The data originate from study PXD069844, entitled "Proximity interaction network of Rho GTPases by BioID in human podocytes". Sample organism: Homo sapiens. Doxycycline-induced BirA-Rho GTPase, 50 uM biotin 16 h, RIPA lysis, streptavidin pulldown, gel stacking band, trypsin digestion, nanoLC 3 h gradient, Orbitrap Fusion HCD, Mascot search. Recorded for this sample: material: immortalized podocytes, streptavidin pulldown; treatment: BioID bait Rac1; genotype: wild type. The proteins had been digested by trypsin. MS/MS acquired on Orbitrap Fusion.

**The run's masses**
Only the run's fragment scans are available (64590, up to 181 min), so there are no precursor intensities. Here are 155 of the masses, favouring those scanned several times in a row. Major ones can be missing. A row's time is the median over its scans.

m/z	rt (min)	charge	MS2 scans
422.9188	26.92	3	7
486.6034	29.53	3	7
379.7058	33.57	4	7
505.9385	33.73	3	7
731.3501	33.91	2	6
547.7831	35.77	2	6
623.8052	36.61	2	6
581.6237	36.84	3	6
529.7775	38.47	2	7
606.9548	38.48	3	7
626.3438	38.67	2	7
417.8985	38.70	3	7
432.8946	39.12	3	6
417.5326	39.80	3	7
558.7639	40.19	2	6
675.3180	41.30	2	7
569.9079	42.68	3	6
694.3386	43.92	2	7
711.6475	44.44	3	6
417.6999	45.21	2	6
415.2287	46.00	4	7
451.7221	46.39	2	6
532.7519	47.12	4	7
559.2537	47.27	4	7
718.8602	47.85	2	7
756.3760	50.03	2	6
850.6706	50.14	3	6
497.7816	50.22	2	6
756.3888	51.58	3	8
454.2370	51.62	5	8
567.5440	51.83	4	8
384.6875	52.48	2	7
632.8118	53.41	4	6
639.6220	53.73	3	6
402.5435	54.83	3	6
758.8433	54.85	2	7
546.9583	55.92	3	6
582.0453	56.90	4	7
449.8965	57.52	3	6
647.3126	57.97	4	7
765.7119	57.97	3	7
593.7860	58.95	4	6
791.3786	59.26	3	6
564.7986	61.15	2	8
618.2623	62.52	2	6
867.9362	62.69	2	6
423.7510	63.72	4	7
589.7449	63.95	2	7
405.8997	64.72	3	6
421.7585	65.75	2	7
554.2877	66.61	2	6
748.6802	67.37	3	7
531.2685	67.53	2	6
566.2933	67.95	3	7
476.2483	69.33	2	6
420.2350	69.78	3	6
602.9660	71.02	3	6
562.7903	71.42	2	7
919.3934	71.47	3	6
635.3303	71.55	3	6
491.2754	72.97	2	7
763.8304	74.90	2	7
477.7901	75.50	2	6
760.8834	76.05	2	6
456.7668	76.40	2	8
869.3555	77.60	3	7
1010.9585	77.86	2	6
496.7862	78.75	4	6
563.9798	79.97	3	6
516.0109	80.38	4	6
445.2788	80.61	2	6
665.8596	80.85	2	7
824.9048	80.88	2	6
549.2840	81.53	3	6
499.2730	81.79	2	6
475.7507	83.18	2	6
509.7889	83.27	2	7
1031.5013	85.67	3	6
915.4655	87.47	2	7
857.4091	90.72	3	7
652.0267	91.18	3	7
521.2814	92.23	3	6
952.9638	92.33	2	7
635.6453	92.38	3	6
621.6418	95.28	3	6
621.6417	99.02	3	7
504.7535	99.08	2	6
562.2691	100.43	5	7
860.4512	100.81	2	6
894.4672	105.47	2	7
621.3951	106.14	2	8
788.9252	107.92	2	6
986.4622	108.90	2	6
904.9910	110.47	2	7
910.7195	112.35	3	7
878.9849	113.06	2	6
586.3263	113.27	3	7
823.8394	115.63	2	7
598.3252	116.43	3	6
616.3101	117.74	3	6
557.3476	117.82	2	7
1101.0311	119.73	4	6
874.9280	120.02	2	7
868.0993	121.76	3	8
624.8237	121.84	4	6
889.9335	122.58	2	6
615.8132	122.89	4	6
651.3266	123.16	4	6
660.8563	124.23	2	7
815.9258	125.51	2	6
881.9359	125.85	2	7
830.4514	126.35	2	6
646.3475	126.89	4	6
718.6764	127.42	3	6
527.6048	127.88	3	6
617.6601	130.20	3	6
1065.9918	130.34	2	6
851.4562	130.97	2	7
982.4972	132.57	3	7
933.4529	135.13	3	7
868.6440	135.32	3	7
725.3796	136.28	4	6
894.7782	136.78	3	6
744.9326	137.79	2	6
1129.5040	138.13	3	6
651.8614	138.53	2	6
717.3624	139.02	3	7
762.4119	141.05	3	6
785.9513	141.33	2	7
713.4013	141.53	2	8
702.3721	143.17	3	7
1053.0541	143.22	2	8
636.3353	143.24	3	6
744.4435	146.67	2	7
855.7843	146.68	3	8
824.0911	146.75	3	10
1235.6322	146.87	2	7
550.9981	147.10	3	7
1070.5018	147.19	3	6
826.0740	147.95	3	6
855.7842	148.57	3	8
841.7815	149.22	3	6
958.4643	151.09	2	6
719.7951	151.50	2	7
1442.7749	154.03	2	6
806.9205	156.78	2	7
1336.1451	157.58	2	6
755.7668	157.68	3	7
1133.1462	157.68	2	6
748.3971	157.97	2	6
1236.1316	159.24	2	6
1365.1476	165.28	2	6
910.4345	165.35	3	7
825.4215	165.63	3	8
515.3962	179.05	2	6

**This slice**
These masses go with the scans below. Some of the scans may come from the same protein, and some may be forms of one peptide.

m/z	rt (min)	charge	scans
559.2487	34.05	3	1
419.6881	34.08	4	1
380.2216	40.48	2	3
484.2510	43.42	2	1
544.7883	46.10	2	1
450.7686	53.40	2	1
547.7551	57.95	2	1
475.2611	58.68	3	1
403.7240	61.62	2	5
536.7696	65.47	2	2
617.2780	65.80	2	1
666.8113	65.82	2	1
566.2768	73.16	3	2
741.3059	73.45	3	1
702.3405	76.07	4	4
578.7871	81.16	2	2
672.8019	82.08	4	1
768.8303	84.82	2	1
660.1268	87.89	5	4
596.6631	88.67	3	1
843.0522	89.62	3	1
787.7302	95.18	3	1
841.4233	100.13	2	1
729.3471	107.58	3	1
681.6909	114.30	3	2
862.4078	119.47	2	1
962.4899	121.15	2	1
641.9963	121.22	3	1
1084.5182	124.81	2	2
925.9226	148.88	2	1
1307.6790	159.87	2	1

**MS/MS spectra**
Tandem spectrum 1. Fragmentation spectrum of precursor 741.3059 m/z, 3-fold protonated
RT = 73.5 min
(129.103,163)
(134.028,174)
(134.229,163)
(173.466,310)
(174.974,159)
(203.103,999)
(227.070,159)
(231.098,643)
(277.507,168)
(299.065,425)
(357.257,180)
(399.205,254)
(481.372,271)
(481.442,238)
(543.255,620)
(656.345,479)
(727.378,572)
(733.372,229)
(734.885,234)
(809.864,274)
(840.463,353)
Proposed peptide: TEEDETSEDANC(+58.01)LALSGHDK (very likely)
Ion assignments: {"y1-H2O": 129.103, "a2": 203.103, "b2": 231.098, "y3": 399.205, "y5": 543.255, "y6": 656.345, "y7": 727.378, "y15^2+": 809.864, "y8": 840.463}

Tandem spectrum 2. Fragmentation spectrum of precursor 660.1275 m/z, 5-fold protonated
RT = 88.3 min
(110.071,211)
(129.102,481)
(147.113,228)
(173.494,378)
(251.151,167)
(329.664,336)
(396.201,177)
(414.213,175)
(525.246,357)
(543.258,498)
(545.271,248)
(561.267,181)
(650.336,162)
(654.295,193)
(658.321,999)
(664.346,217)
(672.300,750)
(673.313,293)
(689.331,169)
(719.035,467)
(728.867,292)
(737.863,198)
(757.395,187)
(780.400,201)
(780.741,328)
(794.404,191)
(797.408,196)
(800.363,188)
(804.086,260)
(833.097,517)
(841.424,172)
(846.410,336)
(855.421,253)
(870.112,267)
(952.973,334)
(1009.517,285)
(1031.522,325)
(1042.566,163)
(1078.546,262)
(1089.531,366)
Proposed peptide: ERQEEQSAAIHISETLEQK(+58.01)PHFESSTVK (toss-up)
Ion assignments: {"imm. H": 110.071, "y1-H2O": 129.102, "y1": 147.113, "int IH": 251.151, "b3-H2O": 396.201, "b3": 414.213, "b4-H2O": 525.246, "b4": 543.258, "y6": 650.336, "b5-H2O": 654.295, "y11-H2O^2+": 664.346, "b5": 672.300, "y18^3+": 719.035, "y12-H2O^2+": 728.867, "y12^2+": 737.863, "y20^3+": 780.400, "y20^3+ M+1": 780.741, "y13^2+": 794.404, "y7": 797.408, "b6": 800.363, "y21^3+": 804.086, "y22^3+": 833.097, "b15-H2O^2+": 846.410, "b15^2+": 855.421, "y16^2+": 952.973, "y17^2+": 1009.517, "y9": 1031.522}

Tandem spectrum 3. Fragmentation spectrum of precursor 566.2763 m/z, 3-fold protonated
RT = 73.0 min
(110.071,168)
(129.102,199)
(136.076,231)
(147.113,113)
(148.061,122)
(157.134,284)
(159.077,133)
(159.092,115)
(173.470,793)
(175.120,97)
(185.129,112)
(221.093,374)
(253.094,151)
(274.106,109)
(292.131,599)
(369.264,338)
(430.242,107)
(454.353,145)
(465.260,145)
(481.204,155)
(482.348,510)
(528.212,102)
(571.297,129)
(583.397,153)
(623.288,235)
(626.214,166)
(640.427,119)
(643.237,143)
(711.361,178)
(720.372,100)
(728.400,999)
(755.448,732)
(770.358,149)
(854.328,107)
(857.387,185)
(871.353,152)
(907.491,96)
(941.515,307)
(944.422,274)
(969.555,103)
Proposed peptide: RIVITGDADIDHDQE (near certain)
Ion assignments: {"imm. H": 110.071, "y1": 148.061, "int TGD": 274.106, "b3": 369.264, "a4": 454.353, "int DIDH": 481.204, "b4": 482.348, "y4": 528.212, "b5": 583.397, "y5-NH3": 626.214, "y5": 643.237, "b13^2+": 711.361, "b7": 755.448, "y7-NH3": 854.328, "y7": 871.353, "b9": 941.515}
Looks chimeric with: STSSFSC(+58.01)LSR, 2+, precursor 566.75. Ions: y1 175.120, y5 623.288, y6 770.358, y7 857.387, y8 944.422

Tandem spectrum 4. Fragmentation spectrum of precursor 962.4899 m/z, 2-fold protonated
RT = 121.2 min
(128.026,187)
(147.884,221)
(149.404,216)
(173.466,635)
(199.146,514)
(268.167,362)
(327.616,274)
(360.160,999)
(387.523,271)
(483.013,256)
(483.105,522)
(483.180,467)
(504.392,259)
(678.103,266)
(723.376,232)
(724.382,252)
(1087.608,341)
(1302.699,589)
Proposed peptide: VVC(+58.01)VYGGTGISEQIAELK (toss-up)
Ion assignments: {"b2": 199.146, "b3": 360.160, "y14-H2O^2+": 724.382, "y10": 1087.608, "y13": 1302.699}

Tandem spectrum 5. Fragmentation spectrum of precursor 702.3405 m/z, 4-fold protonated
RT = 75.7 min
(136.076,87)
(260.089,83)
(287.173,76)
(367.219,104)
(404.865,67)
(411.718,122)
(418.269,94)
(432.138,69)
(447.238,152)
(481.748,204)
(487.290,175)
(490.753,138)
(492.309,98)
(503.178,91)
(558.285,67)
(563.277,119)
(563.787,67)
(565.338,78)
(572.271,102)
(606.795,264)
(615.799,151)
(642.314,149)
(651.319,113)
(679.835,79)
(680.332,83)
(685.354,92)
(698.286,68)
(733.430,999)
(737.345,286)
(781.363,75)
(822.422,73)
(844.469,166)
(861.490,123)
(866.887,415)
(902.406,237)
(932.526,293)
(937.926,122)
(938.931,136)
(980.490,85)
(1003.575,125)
Proposed peptide: RVVHASGDASYSAGDSGDAAAQPAFTGIK (near certain)
Ion assignments: {"imm. Y": 136.076, "int SGD": 260.089, "y7^2+": 367.219, "b8^2+": 411.718, "y4": 418.269, "b9^2+": 447.238, "b10-H2O^2+": 481.748, "b10^2+": 490.753, "b4": 492.309, "b11-H2O^2+": 563.277, "y5": 565.338, "b12-H2O^2+": 606.795, "b12^2+": 615.799, "b13-H2O^2+": 642.314, "b13^2+": 651.319, "b14^2+": 679.835, "b14^2+ M+1": 680.332, "y7": 733.430, "b15^2+": 737.345, "b8": 822.422, "y8-NH3": 844.469, "y8": 861.490, "b18^2+": 866.887, "b19^2+": 902.406, "y9": 932.526, "b20^2+": 937.926, "b10": 980.490, "y10": 1003.575}

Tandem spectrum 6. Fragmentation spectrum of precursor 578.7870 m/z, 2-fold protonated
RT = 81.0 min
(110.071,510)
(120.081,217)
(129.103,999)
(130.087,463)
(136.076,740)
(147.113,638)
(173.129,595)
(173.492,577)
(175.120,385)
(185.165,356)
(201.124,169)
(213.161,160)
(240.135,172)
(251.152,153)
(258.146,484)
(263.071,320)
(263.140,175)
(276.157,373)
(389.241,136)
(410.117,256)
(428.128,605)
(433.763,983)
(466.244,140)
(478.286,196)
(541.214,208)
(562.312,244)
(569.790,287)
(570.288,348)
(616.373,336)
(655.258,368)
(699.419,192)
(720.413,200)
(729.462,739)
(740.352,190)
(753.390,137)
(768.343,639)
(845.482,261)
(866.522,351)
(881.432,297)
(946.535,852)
Proposed peptide: C(+58.01)EHLNLLEK (near certain)
Ion assignments: {"imm. H": 110.071, "y1-H2O": 129.103, "y1-NH3": 130.087, "y1": 147.113, "int HL": 251.152, "y2-H2O": 258.146, "a2": 263.071, "y2": 276.157, "y3": 389.241, "b3-H2O": 410.117, "b3": 428.128, "y7^2+": 433.763, "int HLNL": 478.286, "b4": 541.214, "precursor-H2O^2+": 569.790, "precursor-NH3^2+": 570.288, "y5": 616.373, "b5": 655.258, "y6": 729.462, "a6": 740.352, "b6": 768.343, "y7": 866.522, "b7": 881.432}

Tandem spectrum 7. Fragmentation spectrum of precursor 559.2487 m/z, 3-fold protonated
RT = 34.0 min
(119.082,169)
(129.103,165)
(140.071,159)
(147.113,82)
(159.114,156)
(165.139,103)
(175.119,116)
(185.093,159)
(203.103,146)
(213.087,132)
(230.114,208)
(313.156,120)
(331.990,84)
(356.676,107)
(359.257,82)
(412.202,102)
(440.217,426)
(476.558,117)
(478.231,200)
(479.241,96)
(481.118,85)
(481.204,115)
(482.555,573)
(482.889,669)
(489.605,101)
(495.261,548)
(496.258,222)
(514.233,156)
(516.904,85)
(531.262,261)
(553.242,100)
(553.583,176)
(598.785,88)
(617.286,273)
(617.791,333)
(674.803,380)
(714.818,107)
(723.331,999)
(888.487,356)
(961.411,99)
Proposed peptide: ETPDSYRDSPHSER (very likely)
Ion assignments: {"y1": 175.119, "a2": 203.103, "b2-H2O": 213.087, "y5^2+": 313.156, "y6^2+": 356.676, "y12^3+": 482.555, "y12^3+ M+1": 482.889, "precursor-H2O^3+": 553.242, "precursor-NH3^3+": 553.583, "y10^2+": 617.286, "y10^2+ M+1": 617.791, "y11^2+": 674.803, "y12-NH3^2+": 714.818, "y12^2+": 723.331}

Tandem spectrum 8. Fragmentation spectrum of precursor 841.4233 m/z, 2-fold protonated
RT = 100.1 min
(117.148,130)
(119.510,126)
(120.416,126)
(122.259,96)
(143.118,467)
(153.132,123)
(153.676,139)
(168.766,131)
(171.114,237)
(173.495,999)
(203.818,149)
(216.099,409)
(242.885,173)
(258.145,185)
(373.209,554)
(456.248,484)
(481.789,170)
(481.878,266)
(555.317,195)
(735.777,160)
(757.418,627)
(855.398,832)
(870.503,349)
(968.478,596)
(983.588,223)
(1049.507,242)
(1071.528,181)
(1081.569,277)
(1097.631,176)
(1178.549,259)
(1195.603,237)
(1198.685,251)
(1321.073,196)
Proposed peptide: GISQTNLITTVT(+79.97)PEK (near certain)
Ion assignments: {"a2": 143.118, "b2": 171.114, "int SQ": 216.099, "b3": 258.145, "y3": 373.209, "y4-H3PO4": 456.248, "y5-H3PO4": 555.317, "y7-H3PO4": 757.418, "y7": 855.398, "y8-H3PO4": 870.503, "y8": 968.478, "y9-H3PO4": 983.588, "y9": 1081.569, "y10-H3PO4": 1097.631, "y10-NH3": 1178.549, "y10": 1195.603, "y11-H3PO4": 1198.685}

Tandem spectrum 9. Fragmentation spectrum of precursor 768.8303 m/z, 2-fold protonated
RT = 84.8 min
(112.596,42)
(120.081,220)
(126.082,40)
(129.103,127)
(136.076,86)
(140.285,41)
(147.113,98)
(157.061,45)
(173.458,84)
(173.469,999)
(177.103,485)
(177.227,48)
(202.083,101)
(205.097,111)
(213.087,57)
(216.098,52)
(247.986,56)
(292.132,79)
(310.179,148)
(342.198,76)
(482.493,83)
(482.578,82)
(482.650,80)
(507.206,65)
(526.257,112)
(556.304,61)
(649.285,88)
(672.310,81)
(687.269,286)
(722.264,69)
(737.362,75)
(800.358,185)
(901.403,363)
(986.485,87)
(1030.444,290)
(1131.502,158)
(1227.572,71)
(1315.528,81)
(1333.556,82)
Proposed peptide: GFSNTETLC(+58.01)SEYK (near certain)
Ion assignments: {"imm. F": 120.081, "y1-H2O": 129.103, "imm. Y": 136.076, "y1": 147.113, "a2": 177.103, "int SN": 202.083, "b2": 205.097, "int NT": 216.098, "b3": 292.132, "y2": 310.179, "y8-NH3^2+": 507.206, "y4": 526.257, "y5": 687.269, "y6": 800.358, "y7": 901.403, "y8": 1030.444, "y9": 1131.502, "y11-NH3": 1315.528}

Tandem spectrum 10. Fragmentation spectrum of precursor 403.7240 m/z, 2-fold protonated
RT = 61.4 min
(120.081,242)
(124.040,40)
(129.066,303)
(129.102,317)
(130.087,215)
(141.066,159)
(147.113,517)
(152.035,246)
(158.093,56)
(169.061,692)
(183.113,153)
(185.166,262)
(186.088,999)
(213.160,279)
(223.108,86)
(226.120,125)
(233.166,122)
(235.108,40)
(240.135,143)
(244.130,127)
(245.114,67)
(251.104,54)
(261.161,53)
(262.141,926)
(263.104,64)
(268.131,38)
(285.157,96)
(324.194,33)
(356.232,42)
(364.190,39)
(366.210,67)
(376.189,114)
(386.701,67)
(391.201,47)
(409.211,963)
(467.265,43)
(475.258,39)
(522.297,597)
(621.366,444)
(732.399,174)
Proposed peptide: GQVLFDK (near certain)
Ion assignments: {"imm. F": 120.081, "y1-H2O": 129.102, "y1-NH3": 130.087, "y1": 147.113, "a2": 158.093, "b2-NH3": 169.061, "int VL-CO": 185.166, "b2": 186.088, "int VL": 213.160, "int LF-CO": 233.166, "int FD-CO": 235.108, "y2-H2O": 244.130, "y2-NH3": 245.114, "int LF": 261.161, "y2": 262.141, "int FD": 263.104, "b3-NH3": 268.131, "b3": 285.157, "y6-H2O^2+": 366.210, "int LFD": 376.189, "y3-H2O": 391.201, "y3": 409.211, "int VLFD": 475.258, "y4": 522.297, "y5": 621.366, "y6-NH3": 732.399}

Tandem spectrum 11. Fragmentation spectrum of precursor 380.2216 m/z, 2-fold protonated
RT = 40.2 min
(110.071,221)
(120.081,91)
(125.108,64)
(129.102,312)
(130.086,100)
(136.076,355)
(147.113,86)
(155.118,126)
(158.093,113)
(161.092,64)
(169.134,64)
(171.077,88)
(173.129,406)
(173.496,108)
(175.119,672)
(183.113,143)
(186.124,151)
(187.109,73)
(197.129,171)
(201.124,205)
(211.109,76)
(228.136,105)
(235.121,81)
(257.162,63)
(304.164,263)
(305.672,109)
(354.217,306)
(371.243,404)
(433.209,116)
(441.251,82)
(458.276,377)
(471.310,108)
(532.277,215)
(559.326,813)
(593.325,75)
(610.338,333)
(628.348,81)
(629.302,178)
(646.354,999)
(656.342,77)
Proposed peptide: LSTSPVR (near certain)
Ion assignments: {"y1-NH3": 158.093, "int PV-CO": 169.134, "a2": 173.129, "y1": 175.119, "b2-H2O": 183.113, "int PV": 197.129, "b2": 201.124, "y2-NH3": 257.162, "y3-NH3": 354.217, "y3": 371.243, "y4-NH3": 441.251, "y4": 458.276, "y5": 559.326, "y6-H2O": 628.348, "y6": 646.354}

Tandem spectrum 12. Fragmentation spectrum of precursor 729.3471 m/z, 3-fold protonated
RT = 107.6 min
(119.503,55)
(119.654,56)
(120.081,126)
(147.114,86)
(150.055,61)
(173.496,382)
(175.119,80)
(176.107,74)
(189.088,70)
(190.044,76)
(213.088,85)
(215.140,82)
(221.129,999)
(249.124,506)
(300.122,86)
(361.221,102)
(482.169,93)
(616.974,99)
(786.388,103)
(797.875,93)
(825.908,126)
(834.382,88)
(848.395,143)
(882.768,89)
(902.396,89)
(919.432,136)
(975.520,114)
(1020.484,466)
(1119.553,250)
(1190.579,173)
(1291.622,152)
Proposed peptide: TFLETSTDTAVTNEWEK(+58.01)R (likely)
Ion assignments: {"imm. F": 120.081, "y1": 175.119, "int TS": 189.088, "a2": 221.129, "b2": 249.124, "y2": 361.221, "y13^2+": 797.875, "y14^2+": 848.395, "y6-NH3": 902.396, "y6": 919.432, "y7": 1020.484, "y8": 1119.553, "y9": 1190.579, "y10": 1291.622}

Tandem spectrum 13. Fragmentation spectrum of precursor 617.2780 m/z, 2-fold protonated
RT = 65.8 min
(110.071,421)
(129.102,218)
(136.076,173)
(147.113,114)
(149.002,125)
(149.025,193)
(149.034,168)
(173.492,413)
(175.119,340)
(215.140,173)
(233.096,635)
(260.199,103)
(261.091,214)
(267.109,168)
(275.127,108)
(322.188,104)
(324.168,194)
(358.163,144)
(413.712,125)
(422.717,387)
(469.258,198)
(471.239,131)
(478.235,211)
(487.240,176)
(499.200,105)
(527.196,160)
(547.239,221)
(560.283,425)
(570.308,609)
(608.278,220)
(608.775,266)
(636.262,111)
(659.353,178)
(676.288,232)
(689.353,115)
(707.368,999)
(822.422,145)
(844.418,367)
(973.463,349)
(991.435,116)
Proposed peptide: C(+58.01)VEHHTFFR (near certain)
Ion assignments: {"imm. H": 110.071, "y1": 175.119, "a2": 233.096, "b2": 261.091, "int EH": 267.109, "int HH": 275.127, "y2": 322.188, "y6-H2O^2+": 413.712, "y6^2+": 422.717, "y3": 469.258, "y7-H2O^2+": 478.235, "y7^2+": 487.240, "a4": 499.200, "b4": 527.196, "y4": 570.308, "precursor-H2O^2+": 608.278, "precursor-NH3^2+": 608.775, "y5-H2O": 689.353, "y5": 707.368, "y6": 844.418, "y7": 973.463}

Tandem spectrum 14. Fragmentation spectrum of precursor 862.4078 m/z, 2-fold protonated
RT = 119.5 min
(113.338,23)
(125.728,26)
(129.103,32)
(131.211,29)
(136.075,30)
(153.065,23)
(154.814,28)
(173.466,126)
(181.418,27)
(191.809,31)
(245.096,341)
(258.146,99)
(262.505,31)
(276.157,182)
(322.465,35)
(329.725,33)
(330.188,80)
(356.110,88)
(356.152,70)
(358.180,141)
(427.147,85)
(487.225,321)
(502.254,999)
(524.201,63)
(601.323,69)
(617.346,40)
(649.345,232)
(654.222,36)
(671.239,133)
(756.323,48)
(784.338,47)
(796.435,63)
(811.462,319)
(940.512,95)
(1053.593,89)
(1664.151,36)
Proposed peptide: (-17.03)-QEDAPM(+15.99)IEPLVPEEK (near certain)
Ion assignments: {"y1-H2O": 129.103, "int PM(+15.99)": 245.096, "y2-H2O": 258.146, "y2": 276.157, "b3": 356.110, "int PM(+15.99)I": 358.180, "b4": 427.147, "int PM(+15.99)IE": 487.225, "y4": 502.254, "b5": 524.201, "y5": 601.323, "y11-CH4SO^2+": 617.346, "y11^2+": 649.345, "b6-NH3": 654.222, "b6": 671.239, "y7": 811.462, "y8": 940.512, "y9": 1053.593}

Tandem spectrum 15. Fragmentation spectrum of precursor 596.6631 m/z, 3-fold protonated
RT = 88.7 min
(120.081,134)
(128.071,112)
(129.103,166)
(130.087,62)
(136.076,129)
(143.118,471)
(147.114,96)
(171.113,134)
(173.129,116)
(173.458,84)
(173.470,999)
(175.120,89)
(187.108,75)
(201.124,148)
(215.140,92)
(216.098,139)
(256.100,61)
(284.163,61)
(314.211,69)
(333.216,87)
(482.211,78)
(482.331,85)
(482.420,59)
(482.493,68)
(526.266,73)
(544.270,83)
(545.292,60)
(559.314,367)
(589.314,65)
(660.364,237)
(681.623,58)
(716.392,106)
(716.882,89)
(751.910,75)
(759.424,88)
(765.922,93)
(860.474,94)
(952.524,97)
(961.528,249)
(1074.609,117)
Against scan 8, this peptide measures about 106.14 Da heavier. Shared peaks include that scan's b2. Shifted by that mass: that scan's y7 to 961.528 (y8 here), y8 to 1074.609 (y9 here).
Proposed peptide: GISQTNLITTVTPEK(+58.01)K (likely)
Ion assignments: {"y1-H2O": 129.103, "y1-NH3": 130.087, "a2": 143.118, "y1": 147.114, "b2": 171.113, "y2": 333.216, "y4": 559.314, "y5": 660.364, "y6": 759.424, "y13^2+": 765.922, "y7": 860.474, "y8": 961.528, "y9": 1074.609}

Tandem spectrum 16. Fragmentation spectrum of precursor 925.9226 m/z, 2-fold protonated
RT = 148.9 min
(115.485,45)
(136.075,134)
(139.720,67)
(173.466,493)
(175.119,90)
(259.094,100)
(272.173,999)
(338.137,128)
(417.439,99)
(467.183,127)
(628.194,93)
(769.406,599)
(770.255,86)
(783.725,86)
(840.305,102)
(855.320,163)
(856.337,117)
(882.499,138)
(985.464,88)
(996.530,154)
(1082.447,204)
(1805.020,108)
Proposed peptide: (-17.03)-QPEEC(+58.01)NLNLPVWDPR (near certain)
Ion assignments: {"y1": 175.119, "int EE": 259.094, "y2": 272.173, "b3": 338.137, "b4": 467.183, "b5": 628.194, "y6": 769.406, "b7": 855.320, "y7": 882.499, "y8": 996.530, "b9": 1082.447}

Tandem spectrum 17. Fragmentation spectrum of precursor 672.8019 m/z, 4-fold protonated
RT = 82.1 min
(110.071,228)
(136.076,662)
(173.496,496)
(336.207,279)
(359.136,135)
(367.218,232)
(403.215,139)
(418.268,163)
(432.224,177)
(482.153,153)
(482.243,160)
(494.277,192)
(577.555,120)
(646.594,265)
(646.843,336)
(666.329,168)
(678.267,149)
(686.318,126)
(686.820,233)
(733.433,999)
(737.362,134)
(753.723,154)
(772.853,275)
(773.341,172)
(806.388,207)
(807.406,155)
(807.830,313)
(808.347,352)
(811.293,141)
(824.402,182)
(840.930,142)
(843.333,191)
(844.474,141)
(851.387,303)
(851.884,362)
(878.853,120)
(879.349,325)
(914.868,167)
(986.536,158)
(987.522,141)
Proposed peptide: VVHASGDASYSAGDSGDAAAQPAFTGIK with a calcium ion in place of two protons (+37.947 Da) (unlocalised) (toss-up)
Ion assignments: {"imm. H": 110.071, "imm. Y": 136.076, "b3": 336.207, "y7^2+": 367.218, "y4": 418.268, "b5": 494.277, "b7": 666.329, "b14^2+": 678.267, "y7": 733.433, "b8": 737.362, "b9-H2O": 806.388, "b9": 824.402, "b18^2+": 843.333, "y8-NH3": 844.474, "y18^2+": 851.387, "y18^2+ M+1": 851.884, "b19^2+": 878.853, "y10-NH3": 986.536}

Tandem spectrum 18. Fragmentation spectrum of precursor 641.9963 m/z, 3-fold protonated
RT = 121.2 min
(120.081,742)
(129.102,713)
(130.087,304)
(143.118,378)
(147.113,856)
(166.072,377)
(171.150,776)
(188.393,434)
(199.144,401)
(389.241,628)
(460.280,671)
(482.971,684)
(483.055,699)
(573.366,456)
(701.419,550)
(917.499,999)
Proposed peptide: VVC(+58.01)VYGGTGISEQIAELK (very likely)
Ion assignments: {"y1-H2O": 129.102, "y1-NH3": 130.087, "y1": 147.113, "a2": 171.150, "b2": 199.144, "y3": 389.241, "y4": 460.280, "y5": 573.366, "y6": 701.419, "y8": 917.499}

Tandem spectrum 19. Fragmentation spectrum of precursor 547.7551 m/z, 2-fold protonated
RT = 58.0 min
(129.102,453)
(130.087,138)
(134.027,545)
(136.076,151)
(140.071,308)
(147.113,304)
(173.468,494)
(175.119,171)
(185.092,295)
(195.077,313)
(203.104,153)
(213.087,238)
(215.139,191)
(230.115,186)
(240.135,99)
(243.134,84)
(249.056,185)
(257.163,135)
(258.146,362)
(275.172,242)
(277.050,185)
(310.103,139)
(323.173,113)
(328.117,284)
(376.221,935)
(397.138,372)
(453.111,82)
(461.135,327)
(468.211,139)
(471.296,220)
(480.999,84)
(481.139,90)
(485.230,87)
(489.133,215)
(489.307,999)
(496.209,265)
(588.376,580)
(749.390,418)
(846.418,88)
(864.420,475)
Proposed peptide: ETDC(+58.01)VLTQK (near certain)
Ion assignments: {"y1-H2O": 129.102, "y1-NH3": 130.087, "y1": 147.113, "a2": 203.104, "b2-H2O": 213.087, "int LT": 215.139, "int TQ": 230.115, "int DC(+58.01)-CO": 249.056, "y2-H2O": 257.163, "y2-NH3": 258.146, "y2": 275.172, "int DC(+58.01)": 277.050, "b3-H2O": 328.117, "y3": 376.221, "y4-H2O": 471.296, "b4-H2O": 489.133, "y4": 489.307, "y5": 588.376, "y6": 749.390, "y7": 864.420}

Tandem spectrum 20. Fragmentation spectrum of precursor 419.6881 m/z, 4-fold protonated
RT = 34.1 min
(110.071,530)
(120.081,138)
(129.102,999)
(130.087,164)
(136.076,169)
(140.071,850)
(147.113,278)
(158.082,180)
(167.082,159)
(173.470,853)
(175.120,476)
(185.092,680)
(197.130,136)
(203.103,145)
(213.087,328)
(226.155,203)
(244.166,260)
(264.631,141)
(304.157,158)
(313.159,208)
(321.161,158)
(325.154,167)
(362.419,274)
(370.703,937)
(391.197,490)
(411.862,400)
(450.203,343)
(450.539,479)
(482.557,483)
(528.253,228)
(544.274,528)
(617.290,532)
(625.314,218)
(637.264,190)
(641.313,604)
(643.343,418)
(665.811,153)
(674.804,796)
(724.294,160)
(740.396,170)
The same neutral mass as scan 7, at another charge and at about the same time. Shared peaks include that scan's y1, y5^2+, y10^2+, y11^2+ and y12^3+.
Proposed peptide: ETPDSYRDSPHSER (near certain)
Ion assignments: {"imm. H": 110.071, "imm. Y": 136.076, "y1": 175.120, "a2": 203.103, "b2-H2O": 213.087, "y4^2+": 264.631, "y5-H2O^2+": 304.157, "y5^2+": 313.159, "y3": 391.197, "y10^3+": 411.862, "y11^3+": 450.203, "y11^3+ M+1": 450.539, "y12^3+": 482.557, "y4": 528.253, "y10^2+": 617.290, "y5": 625.314, "y11^2+": 674.804}

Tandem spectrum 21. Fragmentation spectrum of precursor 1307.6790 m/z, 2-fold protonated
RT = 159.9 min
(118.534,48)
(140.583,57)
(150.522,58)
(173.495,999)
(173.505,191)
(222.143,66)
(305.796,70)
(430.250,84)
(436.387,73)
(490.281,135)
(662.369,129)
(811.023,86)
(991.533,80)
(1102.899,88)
Proposed peptide: VGEDTPFLGIQNPLAASLEATPAFR (toss-up)
Ion assignments: {"y4": 490.281, "y6": 662.369, "y9": 991.533}

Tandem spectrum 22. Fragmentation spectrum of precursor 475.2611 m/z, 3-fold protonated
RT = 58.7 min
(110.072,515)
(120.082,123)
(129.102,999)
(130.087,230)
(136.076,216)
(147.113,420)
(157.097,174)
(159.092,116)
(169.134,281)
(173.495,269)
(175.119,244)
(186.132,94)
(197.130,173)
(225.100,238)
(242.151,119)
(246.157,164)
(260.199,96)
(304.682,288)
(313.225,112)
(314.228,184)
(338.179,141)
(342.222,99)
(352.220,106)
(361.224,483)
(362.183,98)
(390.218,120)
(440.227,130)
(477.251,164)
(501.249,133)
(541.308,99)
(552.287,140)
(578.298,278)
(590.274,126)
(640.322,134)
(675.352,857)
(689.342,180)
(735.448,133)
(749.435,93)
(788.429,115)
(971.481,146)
Proposed peptide: HSSKPVLPTSGWK (near certain)
Ion assignments: {"imm. H": 110.072, "y1-H2O": 129.102, "y1-NH3": 130.087, "y1": 147.113, "imm. W": 159.092, "b2": 225.100, "y6^2+": 338.179, "y3": 390.218, "b4": 440.227, "y4": 477.251, "y5": 578.298, "y6": 675.352, "b7": 749.435, "y7": 788.429}

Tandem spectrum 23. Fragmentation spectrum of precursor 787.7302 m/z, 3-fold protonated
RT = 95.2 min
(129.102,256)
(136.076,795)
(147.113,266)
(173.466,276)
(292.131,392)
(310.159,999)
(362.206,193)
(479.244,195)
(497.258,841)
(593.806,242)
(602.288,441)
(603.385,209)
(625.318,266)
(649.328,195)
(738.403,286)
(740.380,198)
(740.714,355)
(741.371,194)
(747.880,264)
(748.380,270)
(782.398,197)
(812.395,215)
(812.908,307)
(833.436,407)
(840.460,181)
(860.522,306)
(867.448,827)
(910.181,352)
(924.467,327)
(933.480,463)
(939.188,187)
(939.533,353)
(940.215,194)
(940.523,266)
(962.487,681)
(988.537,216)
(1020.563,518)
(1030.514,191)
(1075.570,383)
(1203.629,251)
Proposed peptide: AAK(+226.08)QLEYQQLEDDKLSQK (likely)
Ion assignments: {"y1-H2O": 129.102, "imm. Y": 136.076, "y1": 147.113, "int YQ": 292.131, "y3": 362.206, "b3-H2O": 479.244, "b3": 497.258, "y10-NH3^2+": 593.806, "y5": 603.385, "b4": 625.318, "b5": 738.403, "y16^3+": 740.380, "y16^3+ M+1": 740.714, "y12^2+": 747.880, "y12^2+ M+1": 748.380, "y13^2+": 812.395, "y7": 833.436, "b6": 867.448, "y15-NH3^2+": 924.467, "y8": 962.487, "b7": 1030.514, "y9": 1075.570, "y10": 1203.629}

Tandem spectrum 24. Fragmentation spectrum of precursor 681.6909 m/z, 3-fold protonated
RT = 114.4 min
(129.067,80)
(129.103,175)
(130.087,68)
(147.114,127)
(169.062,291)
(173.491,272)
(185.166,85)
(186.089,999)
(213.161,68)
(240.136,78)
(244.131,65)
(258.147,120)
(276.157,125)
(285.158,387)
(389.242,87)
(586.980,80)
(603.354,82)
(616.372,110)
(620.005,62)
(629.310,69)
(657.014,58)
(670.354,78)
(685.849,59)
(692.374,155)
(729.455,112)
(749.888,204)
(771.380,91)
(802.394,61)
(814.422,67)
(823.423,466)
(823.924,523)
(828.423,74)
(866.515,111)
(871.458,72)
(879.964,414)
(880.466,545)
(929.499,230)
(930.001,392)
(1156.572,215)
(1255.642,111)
Compared with scan 6, the neutral mass is about 886.49 Da heavier. The peaks in common include scan 6's y1, y2, y3, y5, y6 and y7.
Proposed peptide: GQVLFDKVC(+58.01)EHLNLLEK (near certain)
Ion assignments: {"y1-H2O": 129.103, "y1-NH3": 130.087, "y1": 147.114, "b2-NH3": 169.062, "int VL-CO": 185.166, "b2": 186.089, "int VL": 213.161, "int DK": 244.131, "y2-H2O": 258.147, "y2": 276.157, "b3": 285.158, "y3": 389.242, "y14^3+": 586.980, "y5": 616.372, "y15^3+": 620.005, "y11^2+": 692.374, "y6": 729.455, "y12^2+": 749.888, "b13^2+": 771.380, "y13-H2O^2+": 814.422, "y13^2+": 823.423, "y13^2+ M+1": 823.924, "y7": 866.515, "y14-NH3^2+": 871.458, "y14^2+": 879.964, "y14^2+ M+1": 880.466, "y15^2+": 929.499, "y15^2+ M+1": 930.001, "y9": 1156.572, "y10": 1255.642}

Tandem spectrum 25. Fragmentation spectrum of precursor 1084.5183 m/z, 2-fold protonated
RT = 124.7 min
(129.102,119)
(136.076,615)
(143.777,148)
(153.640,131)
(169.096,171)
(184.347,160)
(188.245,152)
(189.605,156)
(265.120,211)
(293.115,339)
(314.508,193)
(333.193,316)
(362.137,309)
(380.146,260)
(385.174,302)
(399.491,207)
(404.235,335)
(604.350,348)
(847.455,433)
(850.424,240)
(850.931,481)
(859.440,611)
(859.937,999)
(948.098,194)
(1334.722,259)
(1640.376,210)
Proposed peptide: YEEELEINDFPQTARWK (toss-up)
Ion assignments: {"y1-H2O": 129.102, "imm. Y": 136.076, "a2": 265.120, "b2": 293.115, "y2": 333.193}

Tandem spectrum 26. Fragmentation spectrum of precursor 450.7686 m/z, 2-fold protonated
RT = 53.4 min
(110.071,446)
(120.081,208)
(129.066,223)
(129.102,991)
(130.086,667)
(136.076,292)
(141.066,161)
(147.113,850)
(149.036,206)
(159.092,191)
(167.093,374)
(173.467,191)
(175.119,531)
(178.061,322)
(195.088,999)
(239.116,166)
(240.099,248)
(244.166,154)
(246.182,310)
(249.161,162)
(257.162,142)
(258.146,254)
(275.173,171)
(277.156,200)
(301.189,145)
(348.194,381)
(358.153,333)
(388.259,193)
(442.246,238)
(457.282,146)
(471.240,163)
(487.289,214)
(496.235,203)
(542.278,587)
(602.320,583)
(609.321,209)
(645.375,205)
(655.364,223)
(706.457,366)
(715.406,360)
Proposed peptide: GHYIAIVK (near certain)
Ion assignments: {"imm. H": 110.071, "y1-H2O": 129.102, "y1-NH3": 130.086, "imm. Y": 136.076, "y1": 147.113, "a2": 167.093, "b2": 195.088, "y2": 246.182, "int YI-CO": 249.161, "int YI": 277.156, "int YIA": 348.194, "b3": 358.153, "b4": 471.240, "b5": 542.278, "b6": 655.364, "y6": 706.457}

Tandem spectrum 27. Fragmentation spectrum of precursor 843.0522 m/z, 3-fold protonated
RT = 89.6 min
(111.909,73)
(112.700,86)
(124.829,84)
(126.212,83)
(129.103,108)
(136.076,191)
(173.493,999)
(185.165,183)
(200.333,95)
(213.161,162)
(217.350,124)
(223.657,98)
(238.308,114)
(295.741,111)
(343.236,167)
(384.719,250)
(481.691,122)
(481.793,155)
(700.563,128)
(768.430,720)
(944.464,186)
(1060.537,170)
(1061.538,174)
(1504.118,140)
Proposed peptide: IVEDEEYETTQEYEPAQEPVK isolated at M+1 (toss-up)
Ion assignments: {"y1-H2O": 129.103, "imm. Y": 136.076, "a2": 185.165, "b2": 213.161, "y3": 343.236, "y7^2+": 384.719, "y7": 768.430, "y9": 1060.537, "y9 M+1": 1061.538}

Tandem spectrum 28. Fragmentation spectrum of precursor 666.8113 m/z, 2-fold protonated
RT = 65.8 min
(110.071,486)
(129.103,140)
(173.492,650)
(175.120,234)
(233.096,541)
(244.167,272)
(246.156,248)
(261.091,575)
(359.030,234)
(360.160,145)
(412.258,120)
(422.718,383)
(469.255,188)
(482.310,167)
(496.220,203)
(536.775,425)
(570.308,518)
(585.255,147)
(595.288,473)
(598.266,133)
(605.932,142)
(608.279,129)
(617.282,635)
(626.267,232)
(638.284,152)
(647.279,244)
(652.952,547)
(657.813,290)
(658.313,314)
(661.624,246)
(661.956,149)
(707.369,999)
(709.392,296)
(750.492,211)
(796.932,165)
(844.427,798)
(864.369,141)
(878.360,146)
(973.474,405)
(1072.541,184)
Against scan 13, the neutral mass is about 99.07 Da heavier. Shared peaks include scan 13's y1, y3, y4, y5, y6, y6^2+ and y7. Moved by the same mass, divided by the ion's charge: that scan's b2 to 360.160 (b3 here), b4 to 626.267 (b5 here), y7^2+ to 536.775 (y8^2+ here).
Proposed peptide: VC(+58.01)VEHHTFFR (near certain)
Ion assignments: {"imm. H": 110.071, "y1": 175.120, "a2": 233.096, "b2": 261.091, "b3": 360.160, "y6^2+": 422.718, "y3": 469.255, "y8^2+": 536.775, "y4": 570.308, "a5": 598.266, "y9-H2O^2+": 608.279, "y9^2+": 617.282, "b5": 626.267, "precursor-H2O^2+": 657.813, "precursor-H2O^2+ M+1": 658.313, "y5": 707.369, "y6": 844.427, "b7": 864.369, "y7": 973.474, "y8": 1072.541}

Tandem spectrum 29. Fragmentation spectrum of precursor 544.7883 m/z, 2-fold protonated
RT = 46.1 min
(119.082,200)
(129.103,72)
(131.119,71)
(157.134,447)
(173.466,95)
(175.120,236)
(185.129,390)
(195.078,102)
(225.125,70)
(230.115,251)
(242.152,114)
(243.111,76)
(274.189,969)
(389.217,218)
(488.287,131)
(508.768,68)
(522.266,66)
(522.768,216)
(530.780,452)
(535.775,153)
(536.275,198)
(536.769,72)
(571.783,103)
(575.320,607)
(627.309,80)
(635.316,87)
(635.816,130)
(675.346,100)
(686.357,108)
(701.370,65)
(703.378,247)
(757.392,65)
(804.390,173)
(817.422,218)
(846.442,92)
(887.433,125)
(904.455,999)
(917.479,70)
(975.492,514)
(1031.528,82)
Proposed peptide: (+27.99)-SVKGGGGNEKK (long shot); IAGDQSTLQR (long shot)
Another sequence also explains some of the peaks.
Ion assignments (top candidate): {"y1-H2O": 129.103, "precursor-H2O^2+": 535.775, "precursor-NH3^2+": 536.275, "y5": 575.320}

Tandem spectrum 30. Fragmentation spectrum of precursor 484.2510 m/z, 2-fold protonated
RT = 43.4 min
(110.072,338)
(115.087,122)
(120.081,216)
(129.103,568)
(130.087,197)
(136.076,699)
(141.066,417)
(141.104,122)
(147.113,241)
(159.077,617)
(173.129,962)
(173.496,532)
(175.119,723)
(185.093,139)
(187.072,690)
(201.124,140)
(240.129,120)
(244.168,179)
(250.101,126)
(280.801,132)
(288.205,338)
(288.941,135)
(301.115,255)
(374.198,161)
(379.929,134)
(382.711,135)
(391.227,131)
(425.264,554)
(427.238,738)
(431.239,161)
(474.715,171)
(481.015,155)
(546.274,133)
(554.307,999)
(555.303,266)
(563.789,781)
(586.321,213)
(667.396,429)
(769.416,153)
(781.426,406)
Proposed peptide: GENLEHLR (near certain)
Ion assignments: {"imm. H": 110.072, "a2": 159.077, "y1": 175.119, "b2": 187.072, "y2": 288.205, "b3": 301.115, "y6-NH3^2+": 382.711, "y3": 425.264, "y4": 554.307, "y5": 667.396, "y6": 781.426}

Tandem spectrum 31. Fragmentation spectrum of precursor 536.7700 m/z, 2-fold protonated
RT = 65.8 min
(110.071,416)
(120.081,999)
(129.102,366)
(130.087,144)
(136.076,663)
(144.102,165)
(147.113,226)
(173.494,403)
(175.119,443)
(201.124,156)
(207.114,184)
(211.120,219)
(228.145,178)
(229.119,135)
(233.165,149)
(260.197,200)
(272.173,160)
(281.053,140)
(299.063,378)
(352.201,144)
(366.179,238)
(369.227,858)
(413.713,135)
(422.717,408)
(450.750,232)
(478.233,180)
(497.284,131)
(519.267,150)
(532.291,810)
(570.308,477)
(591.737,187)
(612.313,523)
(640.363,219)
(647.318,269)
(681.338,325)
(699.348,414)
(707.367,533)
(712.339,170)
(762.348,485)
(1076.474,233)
Compared with scan 13, this peptide measures about 161.02 Da lighter. The peaks in common include that scan's y1, y4, y5 and y6^2+. Shifted by that mass: that scan's b4 to 366.179 (b3 here).
Proposed peptide: VEHHTFFR (very likely)
Ion assignments: {"imm. H": 110.071, "imm. F": 120.081, "y1": 175.119, "a2": 201.124, "b2": 229.119, "b3": 366.179, "y6-H2O^2+": 413.713, "y6^2+": 422.717, "y7-H2O^2+": 478.233, "y4": 570.308, "y5": 707.367}

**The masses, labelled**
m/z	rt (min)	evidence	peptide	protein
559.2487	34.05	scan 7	ETPDSYRDSPHSER	NRG1
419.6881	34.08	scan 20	ETPDSYRDSPHSER	NRG1
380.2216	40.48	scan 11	LSTSPVR	EPB41L3
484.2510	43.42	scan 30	GENLEHLR	VAMP8
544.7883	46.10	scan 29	(+27.99)-SVKGGGGNEKK (only a guess)	DDX46, if the peptide is right
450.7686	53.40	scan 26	GHYIAIVK	USP12
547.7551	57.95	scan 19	ETDC(+58.01)VLTQK	PAPOLA
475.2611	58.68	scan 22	HSSKPVLPTSGWK	MTMR12
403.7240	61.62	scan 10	GQVLFDK	EPB41L3 (or a close relative)
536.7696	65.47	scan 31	VEHHTFFR	EPB41L3 (or a close relative)
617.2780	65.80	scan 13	C(+58.01)VEHHTFFR	EPB41L3 (or a close relative)
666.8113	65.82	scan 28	VC(+58.01)VEHHTFFR	EPB41L3 (or a close relative)
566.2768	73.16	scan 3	RIVITGDADIDHDQE	a variant or close relative of EPB41L3
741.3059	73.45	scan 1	TEEDETSEDANC(+58.01)LALSGHDK	PAPOLA
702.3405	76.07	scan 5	RVVHASGDASYSAGDSGDAAAQPAFTGIK	EPB41L3
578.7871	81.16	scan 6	C(+58.01)EHLNLLEK	EPB41L3 (or a close relative)
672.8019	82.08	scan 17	VVHASGDASYSAGDSGDAAAQPAFTGIK and a calcium ion in place of two protons (+37.947 Da), position not fixed by the fragments (only a guess)	EPB41L3, if the peptide is right
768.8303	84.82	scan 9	GFSNTETLC(+58.01)SEYK	USP12
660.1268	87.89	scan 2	ERQEEQSAAIHISETLEQK(+58.01)PHFESSTVK (only a guess)	EPB41L3, if the peptide is right
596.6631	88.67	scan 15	GISQTNLITTVTPEK(+58.01)K (uncertain)	EPB41L3, if the peptide is right
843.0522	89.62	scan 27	IVEDEEYETTQEYEPAQEPVK isolated at M+1 (uncertain)	NRG1, if the peptide is right
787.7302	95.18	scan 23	AAK(+226.08)QLEYQQLEDDKLSQK (uncertain)	EPB41L3, if the peptide is right
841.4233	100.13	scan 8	GISQTNLITTVT(+79.97)PEK	EPB41L3
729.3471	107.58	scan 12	TFLETSTDTAVTNEWEK(+58.01)R (uncertain)	EPB41L3, if the peptide is right
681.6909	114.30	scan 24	GQVLFDKVC(+58.01)EHLNLLEK	EPB41L3 (or a close relative)
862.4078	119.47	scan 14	(-17.03)-QEDAPM(+15.99)IEPLVPEEK	a variant or close relative of EPB41L3
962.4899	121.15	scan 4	VVC(+58.01)VYGGTGISEQIAELK (uncertain)	DDX46, if the peptide is right
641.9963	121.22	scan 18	VVC(+58.01)VYGGTGISEQIAELK	DDX46
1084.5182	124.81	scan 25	YEEELEINDFPQTARWK (only a guess)	DDX46, if the peptide is right
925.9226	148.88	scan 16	(-17.03)-QPEEC(+58.01)NLNLPVWDPR	PAPOLA
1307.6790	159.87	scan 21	VGEDTPFLGIQNPLAASLEATPAFR (uncertain)	NRG1, if the peptide is right

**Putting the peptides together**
- Scans 1, 16 and 19: 3 peptides of Poly(A) polymerase alpha (PAPOLA, P51003). These scans cover residues 33-41, 289-303 and 666-685 of its 745 residues.
- Scans 3, 5, 6, 8, 10, 11, 13, 14, 24, 28 and 31: 11 peptides of Band 4.1-like protein 3 (EPB41L3, Q9Y2J2) or of its close relatives. Scans 2, 12, 15, 17 and 23 may belong here too.
- Scans 9 and 26: 2 peptides of Ubiquitin carboxyl-terminal hydrolase 12 (USP12, O75317). These scans cover residues 218-230 and 316-323 of its 370 residues.